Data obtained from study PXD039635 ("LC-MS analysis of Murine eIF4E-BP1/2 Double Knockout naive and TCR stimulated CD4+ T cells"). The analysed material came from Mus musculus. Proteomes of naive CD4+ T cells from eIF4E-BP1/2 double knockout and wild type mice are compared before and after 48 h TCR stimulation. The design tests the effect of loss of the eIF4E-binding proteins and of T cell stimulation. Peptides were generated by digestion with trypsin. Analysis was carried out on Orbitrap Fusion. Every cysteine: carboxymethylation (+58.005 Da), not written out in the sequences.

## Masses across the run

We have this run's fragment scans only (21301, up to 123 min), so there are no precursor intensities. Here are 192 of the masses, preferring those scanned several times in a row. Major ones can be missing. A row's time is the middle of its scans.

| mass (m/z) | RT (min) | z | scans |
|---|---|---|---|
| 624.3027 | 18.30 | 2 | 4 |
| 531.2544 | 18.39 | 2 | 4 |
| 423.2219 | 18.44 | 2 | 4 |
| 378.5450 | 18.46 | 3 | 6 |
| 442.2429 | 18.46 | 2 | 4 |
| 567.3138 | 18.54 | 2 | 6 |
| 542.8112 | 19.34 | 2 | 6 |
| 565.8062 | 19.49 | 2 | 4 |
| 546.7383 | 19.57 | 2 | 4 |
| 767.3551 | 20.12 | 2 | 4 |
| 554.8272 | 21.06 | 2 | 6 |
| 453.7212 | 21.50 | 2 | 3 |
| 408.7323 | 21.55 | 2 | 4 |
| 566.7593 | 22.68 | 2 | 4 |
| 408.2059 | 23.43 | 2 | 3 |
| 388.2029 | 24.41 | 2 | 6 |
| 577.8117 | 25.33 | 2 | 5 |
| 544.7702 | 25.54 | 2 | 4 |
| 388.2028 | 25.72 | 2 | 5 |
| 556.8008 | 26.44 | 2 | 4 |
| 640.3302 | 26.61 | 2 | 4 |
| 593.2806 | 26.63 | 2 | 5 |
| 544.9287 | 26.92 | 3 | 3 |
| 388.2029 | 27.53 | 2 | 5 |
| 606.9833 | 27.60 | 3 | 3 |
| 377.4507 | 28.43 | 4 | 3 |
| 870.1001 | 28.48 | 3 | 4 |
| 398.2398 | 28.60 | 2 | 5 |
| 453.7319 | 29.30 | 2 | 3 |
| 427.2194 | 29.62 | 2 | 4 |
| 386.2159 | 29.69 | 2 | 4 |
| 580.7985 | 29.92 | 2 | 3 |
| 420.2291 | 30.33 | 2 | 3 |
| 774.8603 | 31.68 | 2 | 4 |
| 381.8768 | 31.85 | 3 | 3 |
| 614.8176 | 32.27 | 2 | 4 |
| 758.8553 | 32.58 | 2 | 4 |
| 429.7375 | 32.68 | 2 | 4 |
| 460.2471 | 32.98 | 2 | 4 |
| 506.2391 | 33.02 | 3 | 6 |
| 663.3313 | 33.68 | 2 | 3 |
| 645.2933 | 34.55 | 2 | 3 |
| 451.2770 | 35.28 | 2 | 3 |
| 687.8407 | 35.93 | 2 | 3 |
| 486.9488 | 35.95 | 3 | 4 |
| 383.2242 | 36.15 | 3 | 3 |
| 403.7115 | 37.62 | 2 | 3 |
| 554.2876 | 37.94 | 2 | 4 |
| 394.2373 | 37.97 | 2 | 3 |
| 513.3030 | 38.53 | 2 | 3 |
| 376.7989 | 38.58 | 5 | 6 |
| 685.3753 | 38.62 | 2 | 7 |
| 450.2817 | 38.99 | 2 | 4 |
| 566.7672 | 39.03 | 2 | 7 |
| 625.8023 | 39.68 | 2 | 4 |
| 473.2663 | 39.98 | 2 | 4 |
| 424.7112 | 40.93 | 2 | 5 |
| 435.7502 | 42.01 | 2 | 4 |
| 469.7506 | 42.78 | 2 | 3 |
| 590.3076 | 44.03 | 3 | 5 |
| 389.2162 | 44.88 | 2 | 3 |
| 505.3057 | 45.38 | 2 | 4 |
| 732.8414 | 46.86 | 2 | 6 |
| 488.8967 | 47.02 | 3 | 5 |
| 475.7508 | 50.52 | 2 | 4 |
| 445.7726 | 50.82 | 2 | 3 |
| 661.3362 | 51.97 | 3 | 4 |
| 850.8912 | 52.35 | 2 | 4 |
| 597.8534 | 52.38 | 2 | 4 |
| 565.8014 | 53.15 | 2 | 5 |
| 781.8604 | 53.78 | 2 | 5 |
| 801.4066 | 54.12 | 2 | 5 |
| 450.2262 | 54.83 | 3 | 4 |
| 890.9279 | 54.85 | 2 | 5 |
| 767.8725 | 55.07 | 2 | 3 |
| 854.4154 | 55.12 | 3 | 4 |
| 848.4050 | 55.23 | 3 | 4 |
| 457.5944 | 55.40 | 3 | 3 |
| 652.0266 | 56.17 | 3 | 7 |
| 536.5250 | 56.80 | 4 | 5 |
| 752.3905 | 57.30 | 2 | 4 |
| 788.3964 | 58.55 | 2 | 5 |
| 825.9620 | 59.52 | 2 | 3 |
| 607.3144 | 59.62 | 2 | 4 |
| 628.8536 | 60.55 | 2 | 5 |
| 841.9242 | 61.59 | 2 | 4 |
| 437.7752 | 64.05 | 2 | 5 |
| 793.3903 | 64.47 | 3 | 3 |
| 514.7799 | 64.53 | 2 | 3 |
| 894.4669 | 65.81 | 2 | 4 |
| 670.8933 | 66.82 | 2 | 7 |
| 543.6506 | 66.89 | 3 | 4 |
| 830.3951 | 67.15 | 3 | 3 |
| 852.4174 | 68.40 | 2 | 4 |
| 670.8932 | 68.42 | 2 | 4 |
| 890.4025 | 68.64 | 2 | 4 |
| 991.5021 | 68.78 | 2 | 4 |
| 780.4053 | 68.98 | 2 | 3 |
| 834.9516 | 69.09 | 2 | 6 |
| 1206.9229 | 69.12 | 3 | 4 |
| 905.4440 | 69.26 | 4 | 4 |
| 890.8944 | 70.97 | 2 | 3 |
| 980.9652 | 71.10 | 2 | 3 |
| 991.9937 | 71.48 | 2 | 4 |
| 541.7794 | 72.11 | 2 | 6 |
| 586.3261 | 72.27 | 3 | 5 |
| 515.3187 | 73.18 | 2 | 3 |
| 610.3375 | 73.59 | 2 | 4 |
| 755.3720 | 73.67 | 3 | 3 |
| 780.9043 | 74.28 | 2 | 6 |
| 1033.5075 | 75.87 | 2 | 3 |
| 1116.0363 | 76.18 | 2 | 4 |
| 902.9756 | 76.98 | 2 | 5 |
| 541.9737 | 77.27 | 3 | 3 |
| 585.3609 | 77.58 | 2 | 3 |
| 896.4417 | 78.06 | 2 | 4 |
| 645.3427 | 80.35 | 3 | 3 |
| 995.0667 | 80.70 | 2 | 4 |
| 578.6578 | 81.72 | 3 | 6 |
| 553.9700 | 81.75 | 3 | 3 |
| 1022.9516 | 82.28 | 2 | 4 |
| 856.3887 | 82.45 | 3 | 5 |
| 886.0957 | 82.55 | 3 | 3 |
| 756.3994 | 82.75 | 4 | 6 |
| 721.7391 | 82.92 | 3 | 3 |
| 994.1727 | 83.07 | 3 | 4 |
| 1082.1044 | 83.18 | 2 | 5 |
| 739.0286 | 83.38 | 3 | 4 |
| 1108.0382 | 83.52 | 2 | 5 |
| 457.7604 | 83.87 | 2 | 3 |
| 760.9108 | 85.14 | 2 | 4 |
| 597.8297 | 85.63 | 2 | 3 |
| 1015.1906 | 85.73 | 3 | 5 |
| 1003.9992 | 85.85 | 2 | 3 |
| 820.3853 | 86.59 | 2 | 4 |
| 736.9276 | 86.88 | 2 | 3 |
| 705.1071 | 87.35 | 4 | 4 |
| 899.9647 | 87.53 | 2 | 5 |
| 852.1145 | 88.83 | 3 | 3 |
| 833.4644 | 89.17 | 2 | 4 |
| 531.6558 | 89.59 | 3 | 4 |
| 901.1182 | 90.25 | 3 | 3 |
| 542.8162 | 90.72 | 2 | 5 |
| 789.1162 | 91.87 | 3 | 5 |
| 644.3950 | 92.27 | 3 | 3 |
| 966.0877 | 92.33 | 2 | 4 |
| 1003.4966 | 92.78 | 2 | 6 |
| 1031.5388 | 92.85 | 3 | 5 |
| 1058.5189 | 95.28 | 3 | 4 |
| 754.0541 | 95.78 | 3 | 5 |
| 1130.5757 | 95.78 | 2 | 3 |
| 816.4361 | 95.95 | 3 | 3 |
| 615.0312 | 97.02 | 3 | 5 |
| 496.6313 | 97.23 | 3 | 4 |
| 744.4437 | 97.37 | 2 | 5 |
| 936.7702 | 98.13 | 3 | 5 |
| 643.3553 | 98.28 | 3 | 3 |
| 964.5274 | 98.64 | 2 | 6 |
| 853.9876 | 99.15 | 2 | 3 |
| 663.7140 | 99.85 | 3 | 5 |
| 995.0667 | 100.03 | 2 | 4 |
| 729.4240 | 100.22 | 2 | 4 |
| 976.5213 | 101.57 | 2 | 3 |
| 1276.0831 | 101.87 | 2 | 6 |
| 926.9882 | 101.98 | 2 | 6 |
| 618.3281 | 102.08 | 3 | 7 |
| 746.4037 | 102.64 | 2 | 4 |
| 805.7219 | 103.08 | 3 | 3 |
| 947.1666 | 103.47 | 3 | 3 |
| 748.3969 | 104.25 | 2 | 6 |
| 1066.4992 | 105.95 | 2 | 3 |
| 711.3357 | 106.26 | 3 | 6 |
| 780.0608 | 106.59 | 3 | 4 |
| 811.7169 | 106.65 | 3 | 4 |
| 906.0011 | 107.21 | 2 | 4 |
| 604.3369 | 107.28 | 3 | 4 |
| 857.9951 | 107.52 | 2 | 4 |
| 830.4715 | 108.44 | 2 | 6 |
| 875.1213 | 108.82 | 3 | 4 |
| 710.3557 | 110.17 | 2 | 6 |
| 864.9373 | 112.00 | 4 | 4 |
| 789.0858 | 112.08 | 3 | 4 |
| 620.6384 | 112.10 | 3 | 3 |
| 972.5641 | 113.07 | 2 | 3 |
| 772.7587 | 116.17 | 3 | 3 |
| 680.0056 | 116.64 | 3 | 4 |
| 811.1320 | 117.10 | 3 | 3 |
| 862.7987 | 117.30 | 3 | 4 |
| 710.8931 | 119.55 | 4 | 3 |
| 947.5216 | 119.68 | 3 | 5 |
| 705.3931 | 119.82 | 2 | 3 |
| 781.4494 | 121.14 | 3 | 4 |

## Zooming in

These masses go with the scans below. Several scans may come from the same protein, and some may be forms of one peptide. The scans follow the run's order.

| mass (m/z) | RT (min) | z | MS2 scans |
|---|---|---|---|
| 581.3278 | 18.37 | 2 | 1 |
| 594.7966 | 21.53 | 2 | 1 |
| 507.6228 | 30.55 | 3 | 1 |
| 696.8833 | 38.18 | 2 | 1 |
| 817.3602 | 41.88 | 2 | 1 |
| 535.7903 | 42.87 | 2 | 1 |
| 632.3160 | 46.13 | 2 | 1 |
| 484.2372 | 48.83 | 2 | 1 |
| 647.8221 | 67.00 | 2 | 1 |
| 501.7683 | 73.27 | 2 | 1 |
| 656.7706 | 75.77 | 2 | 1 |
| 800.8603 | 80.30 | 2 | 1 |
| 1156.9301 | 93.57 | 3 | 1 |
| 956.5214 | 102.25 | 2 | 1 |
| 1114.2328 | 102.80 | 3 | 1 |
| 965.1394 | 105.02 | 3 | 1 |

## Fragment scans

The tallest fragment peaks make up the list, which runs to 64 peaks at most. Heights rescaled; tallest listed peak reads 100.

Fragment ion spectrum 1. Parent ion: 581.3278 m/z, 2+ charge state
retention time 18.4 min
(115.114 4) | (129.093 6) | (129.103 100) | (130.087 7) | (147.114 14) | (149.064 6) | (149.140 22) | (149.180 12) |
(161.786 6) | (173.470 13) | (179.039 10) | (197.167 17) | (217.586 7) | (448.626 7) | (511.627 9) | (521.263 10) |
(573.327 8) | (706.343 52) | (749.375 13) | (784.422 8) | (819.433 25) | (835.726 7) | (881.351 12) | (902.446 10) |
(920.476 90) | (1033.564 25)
Identified fragments: 147.114 = y_1 | 521.263 = y_5 | 706.343 = y_7 | 819.433 = y_8 | 920.476 = y_9 | 1033.564 = y_10 | 129.103 = y_1-H2O | 130.087 = y_1-NH3
Match: KITIGQGSTEK
Conf.: high

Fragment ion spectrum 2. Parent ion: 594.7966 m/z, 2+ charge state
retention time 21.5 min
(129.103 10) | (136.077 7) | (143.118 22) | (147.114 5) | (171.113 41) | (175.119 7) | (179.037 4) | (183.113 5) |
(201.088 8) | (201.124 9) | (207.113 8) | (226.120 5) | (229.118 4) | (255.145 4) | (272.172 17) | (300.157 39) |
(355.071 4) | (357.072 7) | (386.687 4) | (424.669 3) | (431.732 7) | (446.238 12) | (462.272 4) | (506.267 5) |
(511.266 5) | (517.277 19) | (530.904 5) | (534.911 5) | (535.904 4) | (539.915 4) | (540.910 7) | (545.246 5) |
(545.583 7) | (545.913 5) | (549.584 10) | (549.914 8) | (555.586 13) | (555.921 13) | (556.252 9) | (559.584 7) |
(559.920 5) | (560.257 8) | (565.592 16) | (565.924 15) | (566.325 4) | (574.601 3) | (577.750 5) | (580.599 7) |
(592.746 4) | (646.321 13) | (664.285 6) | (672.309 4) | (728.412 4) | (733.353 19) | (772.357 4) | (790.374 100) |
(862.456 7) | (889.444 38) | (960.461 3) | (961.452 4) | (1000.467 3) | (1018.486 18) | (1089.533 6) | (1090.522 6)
Identified fragments: 175.119 = y_1 | 272.172 = y_2 | 446.238 = y_4 | 517.277 = y_5 | 646.321 = y_6 | 733.353 = y_7 | 790.374 = y_8 | 889.444 = y_9 | 1018.486 = y_10 | 1089.533 = y_11 | 171.113 = b_2 | 300.157 = b_3 | 255.145 = y_2-NH3 | 772.357 = y_8-H2O | 386.687 = y_8-H2O 2+ | 1000.467 = y_10-H2O | 143.118 = a_2 | 201.088 = int. AE | 201.124 = int. EV-CO | 229.118 = int. EV
Match: VAEVGSEASSPR
Conf.: high

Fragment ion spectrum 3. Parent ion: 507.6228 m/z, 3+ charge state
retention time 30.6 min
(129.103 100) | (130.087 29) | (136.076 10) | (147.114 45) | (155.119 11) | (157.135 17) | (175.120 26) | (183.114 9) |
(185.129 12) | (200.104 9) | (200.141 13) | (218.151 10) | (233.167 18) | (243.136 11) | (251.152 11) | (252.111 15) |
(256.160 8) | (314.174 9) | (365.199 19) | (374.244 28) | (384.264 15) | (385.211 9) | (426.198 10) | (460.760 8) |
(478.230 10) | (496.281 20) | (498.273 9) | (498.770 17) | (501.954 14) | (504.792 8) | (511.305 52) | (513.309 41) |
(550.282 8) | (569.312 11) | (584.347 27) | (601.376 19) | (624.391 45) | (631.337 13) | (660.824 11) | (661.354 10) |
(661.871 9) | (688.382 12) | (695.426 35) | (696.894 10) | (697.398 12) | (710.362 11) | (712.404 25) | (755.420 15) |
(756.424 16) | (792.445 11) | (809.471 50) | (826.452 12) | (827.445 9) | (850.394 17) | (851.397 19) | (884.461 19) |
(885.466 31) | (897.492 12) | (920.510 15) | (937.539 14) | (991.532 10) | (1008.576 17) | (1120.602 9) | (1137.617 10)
Identified fragments: 147.114 = y_1 | 374.244 = y_3 | 511.305 = y_4 | 256.160 = y_4 2+ | 624.391 = y_5 | 695.426 = y_6 | 809.471 = y_7 | 937.539 = y_8 | 1008.576 = y_9 | 504.792 = y_9 2+ | 1137.617 = y_10 | 569.312 = y_10 2+ | 696.894 = y_13 2+ | 200.141 = b_2 | 384.264 = b_4 | 513.309 = b_5 | 584.347 = b_6 | 712.404 = b_7 | 826.452 = b_8 | 897.492 = b_9 | 631.337 = b_12 2+ | 129.103 = y_1-H2O | 130.087 = y_1-NH3 | 792.445 = y_7-NH3 | 920.510 = y_8-NH3 | 460.760 = y_8-NH3 2+ | 991.532 = y_9-NH3 | 1120.602 = y_10-NH3 | 688.382 = y_13-NH3 2+ | 183.114 = b_2-NH3 | 496.281 = b_5-NH3 | 501.954 = parent-NH3 3+ | 157.135 = int. AL-CO | 185.129 = int. AL | 200.104 = int. AQ | 243.136 = int. LE | 251.152 = int. LH | 252.111 = int. HN | 314.174 = int. ALE | 365.199 = int. LHN | 385.211 = int. AALE | 697.398 = y_13 2+ M+1
Match: KAALEAQNALHNIK
Conf.: high

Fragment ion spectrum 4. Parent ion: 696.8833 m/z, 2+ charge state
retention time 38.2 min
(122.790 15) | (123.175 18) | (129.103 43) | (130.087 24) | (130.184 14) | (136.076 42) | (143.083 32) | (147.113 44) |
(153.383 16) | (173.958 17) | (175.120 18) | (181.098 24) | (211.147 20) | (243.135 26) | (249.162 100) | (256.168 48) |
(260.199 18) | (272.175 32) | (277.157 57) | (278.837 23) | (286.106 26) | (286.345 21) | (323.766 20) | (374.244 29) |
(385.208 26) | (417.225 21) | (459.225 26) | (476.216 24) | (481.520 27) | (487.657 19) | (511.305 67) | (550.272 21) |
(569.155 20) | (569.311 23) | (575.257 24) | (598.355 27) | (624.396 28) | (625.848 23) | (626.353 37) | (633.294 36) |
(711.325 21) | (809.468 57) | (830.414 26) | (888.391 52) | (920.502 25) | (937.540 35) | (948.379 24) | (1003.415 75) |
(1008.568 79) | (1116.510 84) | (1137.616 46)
Against scan 3, the neutral mass is about 128.09 Da lighter. Recurring here: scan 3's y_3, y_4, y_5, y_7, y_8, y_9, y_10 and y_10 2+. Moved by the same mass: that scan's b_4 to 256.168 (b_3 here), b_5 to 385.208 (b_4 here).
Identified fragments: 147.113 = y_1 | 260.199 = y_2 | 374.244 = y_3 | 511.305 = y_4 | 624.396 = y_5 | 809.468 = y_7 | 937.540 = y_8 | 1008.568 = y_9 | 1137.616 = y_10 | 569.311 = y_10 2+ | 625.848 = y_11 2+ | 143.083 = b_2 | 256.168 = b_3 | 385.208 = b_4 | 129.103 = y_1-H2O | 130.087 = y_1-NH3 | 920.502 = y_8-NH3
Match: AALEAQNALHNIK
Conf.: high

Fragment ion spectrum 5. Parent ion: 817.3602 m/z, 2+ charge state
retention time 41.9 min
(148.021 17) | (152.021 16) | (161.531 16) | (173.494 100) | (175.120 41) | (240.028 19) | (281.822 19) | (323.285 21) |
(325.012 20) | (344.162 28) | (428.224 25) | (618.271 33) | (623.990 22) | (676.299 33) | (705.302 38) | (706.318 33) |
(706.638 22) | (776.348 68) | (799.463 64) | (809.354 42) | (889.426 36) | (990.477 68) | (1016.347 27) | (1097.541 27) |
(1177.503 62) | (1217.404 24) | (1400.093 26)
Identified fragments: 175.120 = y_1 | 618.271 = y_5 | 705.302 = y_6 | 776.348 = y_7 | 889.426 = y_8 | 990.477 = y_9
Match: DDSPTQTLASPNACR
Conf.: fairly high

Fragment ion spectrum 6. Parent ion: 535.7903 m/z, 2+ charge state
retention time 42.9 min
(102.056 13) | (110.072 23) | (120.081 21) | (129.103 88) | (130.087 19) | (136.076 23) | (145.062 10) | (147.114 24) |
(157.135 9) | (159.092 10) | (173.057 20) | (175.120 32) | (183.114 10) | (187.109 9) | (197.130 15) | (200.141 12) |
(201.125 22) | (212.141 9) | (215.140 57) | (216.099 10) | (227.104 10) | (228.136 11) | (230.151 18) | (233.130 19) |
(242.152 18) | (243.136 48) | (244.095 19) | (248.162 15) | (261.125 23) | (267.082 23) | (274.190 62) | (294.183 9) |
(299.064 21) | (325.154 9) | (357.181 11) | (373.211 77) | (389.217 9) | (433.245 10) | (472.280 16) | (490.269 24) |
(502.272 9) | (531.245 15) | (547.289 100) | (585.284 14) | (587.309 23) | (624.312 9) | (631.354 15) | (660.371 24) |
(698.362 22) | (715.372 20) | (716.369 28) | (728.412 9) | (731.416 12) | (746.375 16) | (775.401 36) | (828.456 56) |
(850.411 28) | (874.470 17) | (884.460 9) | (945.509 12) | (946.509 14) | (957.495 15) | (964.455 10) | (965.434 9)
Identified fragments: 147.114 = y_1 | 373.211 = y_3 | 472.280 = y_4 | 587.309 = y_5 | 715.372 = y_6 | 828.456 = y_7 | 957.495 = y_8 | 243.136 = b_2 | 129.103 = y_1-H2O | 130.087 = y_1-NH3 | 215.140 = a_2 | 357.181 = int. LQD | 102.056 = imm E
Match: LELQDVPEK
Conf.: high
Looks chimeric with: TKPYIQVDIGGGQTK (3+, m/z 535.63): 230.151 = b_2 | 248.162 = y_2 | 433.245 = y_4 | 490.269 = b_4 | 547.289 = y_6 | 660.371 = y_7 | 731.416 = b_6 | 775.401 = y_8 | 874.470 = y_9 | 945.509 = b_8

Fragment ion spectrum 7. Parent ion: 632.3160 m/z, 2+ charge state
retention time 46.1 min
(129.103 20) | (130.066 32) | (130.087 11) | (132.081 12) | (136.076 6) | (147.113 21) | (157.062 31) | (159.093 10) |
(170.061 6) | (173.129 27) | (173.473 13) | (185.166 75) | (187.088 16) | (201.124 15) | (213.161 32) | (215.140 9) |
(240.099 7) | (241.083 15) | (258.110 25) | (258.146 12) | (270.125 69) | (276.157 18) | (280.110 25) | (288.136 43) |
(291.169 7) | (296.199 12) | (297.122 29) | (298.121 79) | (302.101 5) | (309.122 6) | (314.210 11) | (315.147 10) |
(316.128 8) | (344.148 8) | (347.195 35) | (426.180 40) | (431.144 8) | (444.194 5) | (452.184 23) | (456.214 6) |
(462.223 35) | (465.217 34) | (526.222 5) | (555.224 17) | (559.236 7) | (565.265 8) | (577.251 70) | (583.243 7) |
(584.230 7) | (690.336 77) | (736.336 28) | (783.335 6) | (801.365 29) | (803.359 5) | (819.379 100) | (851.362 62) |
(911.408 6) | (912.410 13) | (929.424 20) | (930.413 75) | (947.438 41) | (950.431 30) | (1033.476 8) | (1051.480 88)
Identified fragments: 147.113 = y_1 | 291.169 = y_3 | 452.184 = y_4 | 565.265 = y_5 | 736.336 = y_7 | 851.362 = y_8 | 426.180 = y_8 2+ | 950.431 = y_9 | 1051.480 = y_10 | 213.161 = b_2 | 314.210 = b_3 | 129.103 = y_1-H2O | 130.087 = y_1-NH3 | 1033.476 = y_10-H2O | 296.199 = b_3-H2O | 185.166 = a_2
Match: VITVDGNICSGK
Conf.: high
Looks chimeric with: EWQELDDAEK (2+, m/z 631.78): 276.157 = y_2 | 347.195 = y_3 | 444.194 = b_3 | 462.223 = y_4 | 577.251 = y_5 | 690.336 = y_6 | 819.379 = y_7 | 947.438 = y_8

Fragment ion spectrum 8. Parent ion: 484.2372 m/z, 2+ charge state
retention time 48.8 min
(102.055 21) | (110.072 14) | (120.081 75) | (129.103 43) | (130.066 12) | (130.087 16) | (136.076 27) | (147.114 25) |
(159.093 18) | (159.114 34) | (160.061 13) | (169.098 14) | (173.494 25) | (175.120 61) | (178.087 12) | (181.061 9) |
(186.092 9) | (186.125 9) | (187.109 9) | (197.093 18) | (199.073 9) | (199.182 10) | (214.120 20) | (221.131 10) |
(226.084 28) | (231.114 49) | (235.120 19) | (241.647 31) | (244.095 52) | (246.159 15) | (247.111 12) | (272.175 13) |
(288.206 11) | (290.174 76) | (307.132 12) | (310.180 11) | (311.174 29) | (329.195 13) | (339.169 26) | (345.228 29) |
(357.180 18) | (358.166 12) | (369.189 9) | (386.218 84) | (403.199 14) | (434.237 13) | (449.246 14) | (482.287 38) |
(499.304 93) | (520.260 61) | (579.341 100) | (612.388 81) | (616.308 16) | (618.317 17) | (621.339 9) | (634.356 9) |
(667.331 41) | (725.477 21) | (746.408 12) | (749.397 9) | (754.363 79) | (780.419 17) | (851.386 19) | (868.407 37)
Identified fragments: 175.120 = y_1 | 288.206 = y_2 | 520.260 = y_4 | 667.331 = y_5 | 754.363 = y_6 | 868.407 = y_7 | 214.120 = b_2 | 851.386 = y_7-NH3 | 197.093 = b_2-NH3 | 186.125 = a_2 | 120.081 = imm F
Match: VNSFACLR
Conf.: high

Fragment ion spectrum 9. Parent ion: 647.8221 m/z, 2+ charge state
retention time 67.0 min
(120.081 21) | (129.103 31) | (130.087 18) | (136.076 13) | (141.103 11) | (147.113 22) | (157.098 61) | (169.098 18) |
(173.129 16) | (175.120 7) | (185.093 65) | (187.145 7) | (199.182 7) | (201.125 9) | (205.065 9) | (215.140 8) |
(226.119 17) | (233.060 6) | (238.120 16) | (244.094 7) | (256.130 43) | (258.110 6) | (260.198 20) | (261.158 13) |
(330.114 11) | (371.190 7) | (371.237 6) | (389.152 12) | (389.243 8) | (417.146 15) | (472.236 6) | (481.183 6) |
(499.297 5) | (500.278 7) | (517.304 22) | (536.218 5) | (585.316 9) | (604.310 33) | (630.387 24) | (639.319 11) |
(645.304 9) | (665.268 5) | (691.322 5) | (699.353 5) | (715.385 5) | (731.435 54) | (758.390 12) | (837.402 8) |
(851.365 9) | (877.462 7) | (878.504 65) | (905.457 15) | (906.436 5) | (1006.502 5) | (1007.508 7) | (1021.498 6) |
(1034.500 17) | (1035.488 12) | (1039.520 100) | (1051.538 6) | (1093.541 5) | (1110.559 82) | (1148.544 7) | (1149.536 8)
Identified fragments: 147.113 = y_1 | 260.198 = y_2 | 389.243 = y_3 | 517.304 = y_4 | 630.387 = y_5 | 731.435 = y_6 | 878.504 = y_7 | 1039.520 = y_8 | 1110.559 = y_9 | 604.310 = y_10 2+ | 185.093 = b_2 | 256.130 = b_3 | 417.146 = b_4 | 665.268 = b_6 | 1148.544 = b_10 | 129.103 = y_1-H2O | 130.087 = y_1-NH3 | 499.297 = y_4-H2O | 500.278 = y_4-NH3 | 1093.541 = y_9-NH3 | 238.120 = b_3-H2O | 157.098 = a_2 | 389.152 = a_4 | 639.319 = parent-NH3 2+ | 141.103 = int. PA-CO | 169.098 = int. PA | 187.145 = int. TL-CO | 205.065 = int. AC-CO | 215.140 = int. TL | 233.060 = int. AC | 258.110 = int. QE | 330.114 = int. PAC | 120.081 = imm F
Match: SPACFTLQELK
Conf.: high

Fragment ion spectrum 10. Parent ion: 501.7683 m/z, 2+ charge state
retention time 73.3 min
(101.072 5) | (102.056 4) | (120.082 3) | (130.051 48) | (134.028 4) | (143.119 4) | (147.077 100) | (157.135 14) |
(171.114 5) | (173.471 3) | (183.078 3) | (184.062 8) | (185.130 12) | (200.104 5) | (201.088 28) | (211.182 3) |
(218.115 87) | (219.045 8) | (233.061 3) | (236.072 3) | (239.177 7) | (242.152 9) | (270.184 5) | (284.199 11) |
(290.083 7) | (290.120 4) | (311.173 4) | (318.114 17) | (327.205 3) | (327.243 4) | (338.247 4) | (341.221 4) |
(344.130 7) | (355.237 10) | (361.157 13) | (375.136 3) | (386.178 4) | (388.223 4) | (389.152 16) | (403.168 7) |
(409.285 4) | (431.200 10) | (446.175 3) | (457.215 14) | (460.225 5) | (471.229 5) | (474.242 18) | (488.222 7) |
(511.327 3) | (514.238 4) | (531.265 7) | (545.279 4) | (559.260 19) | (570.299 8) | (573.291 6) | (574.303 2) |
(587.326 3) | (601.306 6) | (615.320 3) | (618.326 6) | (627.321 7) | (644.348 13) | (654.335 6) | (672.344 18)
Identified fragments: 147.077 = y_1 | 218.115 = y_2 | 388.223 = y_4 | 185.130 = b_2 | 403.168 = b_4 | 615.320 = b_6 | 672.344 = b_7 | 130.051 = y_1-NH3 | 200.104 = y_2-H2O | 201.088 = y_2-NH3 | 654.335 = b_7-H2O | 157.135 = a_2 | 587.326 = a_6 | 644.348 = a_7 | 143.119 = int. IG-CO | 171.114 = int. IG | 219.045 = int. CG | 233.061 = int. AC | 242.152 = int. GIA | 270.184 = int. GVI | 284.199 = int. IGI | 290.083 = int. ACG | 318.114 = int. CGV | 327.205 = int. GVIG | 355.237 = int. IGIA | 389.152 = int. ACGV | 431.200 = int. CGVI | 101.072 = imm Q
Match: LACGVIGIAQ
Conf.: high

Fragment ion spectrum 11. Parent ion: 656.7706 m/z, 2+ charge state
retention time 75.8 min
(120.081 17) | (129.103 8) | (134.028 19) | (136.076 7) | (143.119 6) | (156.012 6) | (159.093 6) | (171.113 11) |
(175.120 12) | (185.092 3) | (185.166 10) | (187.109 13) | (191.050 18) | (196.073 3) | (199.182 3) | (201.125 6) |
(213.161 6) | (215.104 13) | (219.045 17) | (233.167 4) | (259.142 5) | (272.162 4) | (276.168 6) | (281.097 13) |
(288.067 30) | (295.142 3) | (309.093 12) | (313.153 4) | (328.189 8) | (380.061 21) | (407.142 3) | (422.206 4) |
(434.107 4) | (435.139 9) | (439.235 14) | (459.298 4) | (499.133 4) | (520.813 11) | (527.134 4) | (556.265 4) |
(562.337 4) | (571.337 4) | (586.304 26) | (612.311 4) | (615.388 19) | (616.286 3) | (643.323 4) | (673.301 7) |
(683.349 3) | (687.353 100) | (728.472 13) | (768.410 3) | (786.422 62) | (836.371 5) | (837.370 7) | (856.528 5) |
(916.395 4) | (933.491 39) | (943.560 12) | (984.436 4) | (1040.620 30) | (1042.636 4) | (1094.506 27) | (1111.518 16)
Identified fragments: 175.120 = y_1 | 276.168 = y_2 | 439.235 = y_3 | 586.304 = y_4 | 687.353 = y_5 | 786.422 = y_6 | 933.491 = y_7 | 1094.506 = y_8 | 219.045 = b_2 | 380.061 = b_3 | 527.134 = b_4 | 259.142 = y_2-NH3 | 422.206 = y_3-NH3 | 768.410 = y_6-H2O | 191.050 = a_2 | 499.133 = a_4 | 201.125 = int. VT | 281.097 = int. CF-CO | 309.093 = int. CF | 120.081 = imm F | 136.076 = imm Y
Match: GCCFVTFYTR
Conf.: high

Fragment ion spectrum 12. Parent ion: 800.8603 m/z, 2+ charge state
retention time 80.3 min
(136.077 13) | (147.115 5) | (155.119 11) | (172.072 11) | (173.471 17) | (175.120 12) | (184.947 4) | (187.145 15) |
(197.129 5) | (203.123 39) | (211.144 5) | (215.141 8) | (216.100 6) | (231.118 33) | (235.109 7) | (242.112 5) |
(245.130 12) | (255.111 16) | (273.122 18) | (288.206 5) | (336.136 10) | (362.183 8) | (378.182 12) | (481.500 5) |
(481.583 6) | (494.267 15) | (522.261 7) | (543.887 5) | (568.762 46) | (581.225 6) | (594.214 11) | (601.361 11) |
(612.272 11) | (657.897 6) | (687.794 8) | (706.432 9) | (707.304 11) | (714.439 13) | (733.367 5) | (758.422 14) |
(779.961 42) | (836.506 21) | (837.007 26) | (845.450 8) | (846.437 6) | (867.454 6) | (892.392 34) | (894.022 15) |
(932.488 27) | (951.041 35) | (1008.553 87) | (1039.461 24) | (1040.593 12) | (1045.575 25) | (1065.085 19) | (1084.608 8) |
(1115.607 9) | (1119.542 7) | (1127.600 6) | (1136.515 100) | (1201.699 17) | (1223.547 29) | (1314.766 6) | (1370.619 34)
Identified fragments: 175.120 = y_1 | 336.136 = y_2 | 594.214 = y_4 | 707.304 = y_5 | 892.392 = y_7 | 1039.461 = y_8 | 1136.515 = y_9 | 568.762 = y_9 2+ | 1223.547 = y_10 | 612.272 = y_10 2+ | 1370.619 = y_11 | 231.118 = b_2 | 378.182 = b_3 | 1119.542 = b_10-NH3 | 203.123 = a_2
Match: VMFSPFGQIEECR
Conf.: high

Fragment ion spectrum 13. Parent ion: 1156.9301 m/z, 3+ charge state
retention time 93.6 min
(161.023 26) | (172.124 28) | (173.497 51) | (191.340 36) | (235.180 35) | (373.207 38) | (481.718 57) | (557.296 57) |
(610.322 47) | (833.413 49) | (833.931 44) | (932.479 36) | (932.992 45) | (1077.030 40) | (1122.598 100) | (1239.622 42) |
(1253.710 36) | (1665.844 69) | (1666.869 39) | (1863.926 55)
Identified fragments: 373.207 = y_3 | 557.296 = y_5 | 1239.622 = y_11 | 1665.844 = y_15 | 833.413 = y_15 2+ | 1863.926 = y_17 | 932.479 = y_17 2+ | 1122.598 = b_11 | 610.322 = b_12 2+
Match: KILDPNSGEPAPVLSSPTPTDLSTFLSFPSPEK
Conf.: low

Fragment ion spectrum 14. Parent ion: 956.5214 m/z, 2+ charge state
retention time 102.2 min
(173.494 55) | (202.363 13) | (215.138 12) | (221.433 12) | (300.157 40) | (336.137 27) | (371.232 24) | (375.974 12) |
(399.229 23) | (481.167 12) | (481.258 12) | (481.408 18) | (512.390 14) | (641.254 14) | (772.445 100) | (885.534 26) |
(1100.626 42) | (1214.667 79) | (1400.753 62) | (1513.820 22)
Identified fragments: 336.137 = y_2 | 772.445 = y_6 | 885.534 = y_7 | 1100.626 = y_9 | 1214.667 = y_10 | 1400.753 = y_11 | 1513.820 = y_12 | 300.157 = b_3 | 399.229 = b_4 | 371.232 = a_4
Match: LADVLWNSQIPLLICR
Conf.: high

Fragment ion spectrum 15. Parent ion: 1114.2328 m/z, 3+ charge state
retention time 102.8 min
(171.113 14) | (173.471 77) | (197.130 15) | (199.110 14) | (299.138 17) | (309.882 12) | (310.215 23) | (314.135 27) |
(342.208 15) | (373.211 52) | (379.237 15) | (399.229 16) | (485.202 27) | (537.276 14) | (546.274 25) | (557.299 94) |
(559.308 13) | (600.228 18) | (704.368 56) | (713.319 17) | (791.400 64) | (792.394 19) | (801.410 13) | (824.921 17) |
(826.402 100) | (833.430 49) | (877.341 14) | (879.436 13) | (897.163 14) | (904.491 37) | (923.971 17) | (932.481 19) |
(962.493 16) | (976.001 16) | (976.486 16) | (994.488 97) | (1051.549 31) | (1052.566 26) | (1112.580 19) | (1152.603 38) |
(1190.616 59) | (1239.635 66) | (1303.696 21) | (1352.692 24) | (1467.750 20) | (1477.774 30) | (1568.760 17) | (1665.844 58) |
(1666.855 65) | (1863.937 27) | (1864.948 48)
Identified fragments: 373.211 = y_3 | 557.299 = y_5 | 704.368 = y_6 | 791.400 = y_7 | 904.491 = y_8 | 1051.549 = y_9 | 1152.603 = y_10 | 1239.635 = y_11 | 1467.750 = y_13 | 1665.844 = y_15 | 833.430 = y_15 2+ | 1863.937 = y_17 | 932.481 = y_17 2+ | 976.001 = y_18 2+ | 342.208 = b_3 | 826.402 = b_8 | 994.488 = b_10 | 1190.616 = b_12 | 1303.696 = b_13 | 1477.774 = b_15 | 824.921 = y_15-NH3 2+ | 923.971 = y_17-NH3 2+ | 976.486 = b_10-H2O | 171.113 = int. PT-CO | 197.130 = int. PV | 199.110 = int. PT | 299.138 = int. PNS | 310.215 = int. PVL | 314.135 = int. PTD | 485.202 = int. PNSGE | 1666.855 = y_15 M+1 | 1864.948 = y_17 M+1
Match: ILDPNSGEPAPVLSSPTPTDLSTFLSFPSPEK
Conf.: high

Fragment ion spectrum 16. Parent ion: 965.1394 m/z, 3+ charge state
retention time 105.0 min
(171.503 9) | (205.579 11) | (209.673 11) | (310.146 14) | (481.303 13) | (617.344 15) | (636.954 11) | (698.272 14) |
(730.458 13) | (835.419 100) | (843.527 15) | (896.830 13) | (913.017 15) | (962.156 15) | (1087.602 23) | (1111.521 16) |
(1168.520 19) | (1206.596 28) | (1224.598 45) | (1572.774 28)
Identified fragments: 843.527 = y_7 | 1087.602 = y_9 | 1572.774 = y_14 | 835.419 = y_15 2+ | 1111.521 = b_10 | 1224.598 = b_11 | 1206.596 = b_11-H2O
Match: EAGLDITHICLPPDSGEDEIIDEILK
Conf.: low

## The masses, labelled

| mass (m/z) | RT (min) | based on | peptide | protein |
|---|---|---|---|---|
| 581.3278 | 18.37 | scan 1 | KITIGQGSTEK | Mthfd1l |
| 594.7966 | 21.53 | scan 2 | VAEVGSEASSPR | Dok2 |
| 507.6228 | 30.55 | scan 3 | KAALEAQNALHNIK | Celf2 |
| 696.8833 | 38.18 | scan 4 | AALEAQNALHNIK | Celf2 |
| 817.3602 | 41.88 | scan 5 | DDSPTQTLASPNACR | Tbc1d15 |
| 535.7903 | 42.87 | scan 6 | LELQDVPEK | Dok2 |
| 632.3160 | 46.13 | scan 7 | VITVDGNICSGK | Ndufa10 |
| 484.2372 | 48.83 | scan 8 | VNSFACLR | Mthfd1l |
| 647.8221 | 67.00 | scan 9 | SPACFTLQELK | Rangap1 |
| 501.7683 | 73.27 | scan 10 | LACGVIGIAQ | Sod1 |
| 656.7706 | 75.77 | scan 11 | GCCFVTFYTR | Celf2 (or a close relative) |
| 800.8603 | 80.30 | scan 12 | VMFSPFGQIEECR | Celf2 |
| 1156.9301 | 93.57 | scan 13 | KILDPNSGEPAPVLSSPTPTDLSTFLSFPSPEK (uncertain) | Rangap1, if the peptide is right |
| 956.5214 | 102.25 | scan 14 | LADVLWNSQIPLLICR | Nae1 |
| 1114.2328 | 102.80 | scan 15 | ILDPNSGEPAPVLSSPTPTDLSTFLSFPSPEK | Rangap1 |
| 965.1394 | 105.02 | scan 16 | EAGLDITHICLPPDSGEDEIIDEILK (uncertain) | Mthfd1l, if the peptide is right |

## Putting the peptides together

- Scans 1 and 8: 2 peptides of Monofunctional C1-tetrahydrofolate synthase, mitochondrial (Mthfd1l, Q3V3R1). These scans cover residues 445-452 and 585-595 of its 977 residues. Scan 16 may belong here too.
- Scans 2 and 6: 2 peptides of Docking protein 2 (Dok2, O70469). These scans cover residues 44-52 and 71-82 of its 412 residues.
- Scans 3, 4, 11 and 12: 4 peptides of CUGBP Elav-like family member 2 (Celf2, Q9Z0H4). These scans cover residues 84-107 and 150-162 of its 508 residues. 1 of the peptides could also come from a close relative.
- Scans 9 and 15: 2 peptides of Ran GTPase-activating protein 1 (Rangap1, P46061). These scans cover residues 138-148 and 416-447 of its 589 residues. Scan 13 may belong here too.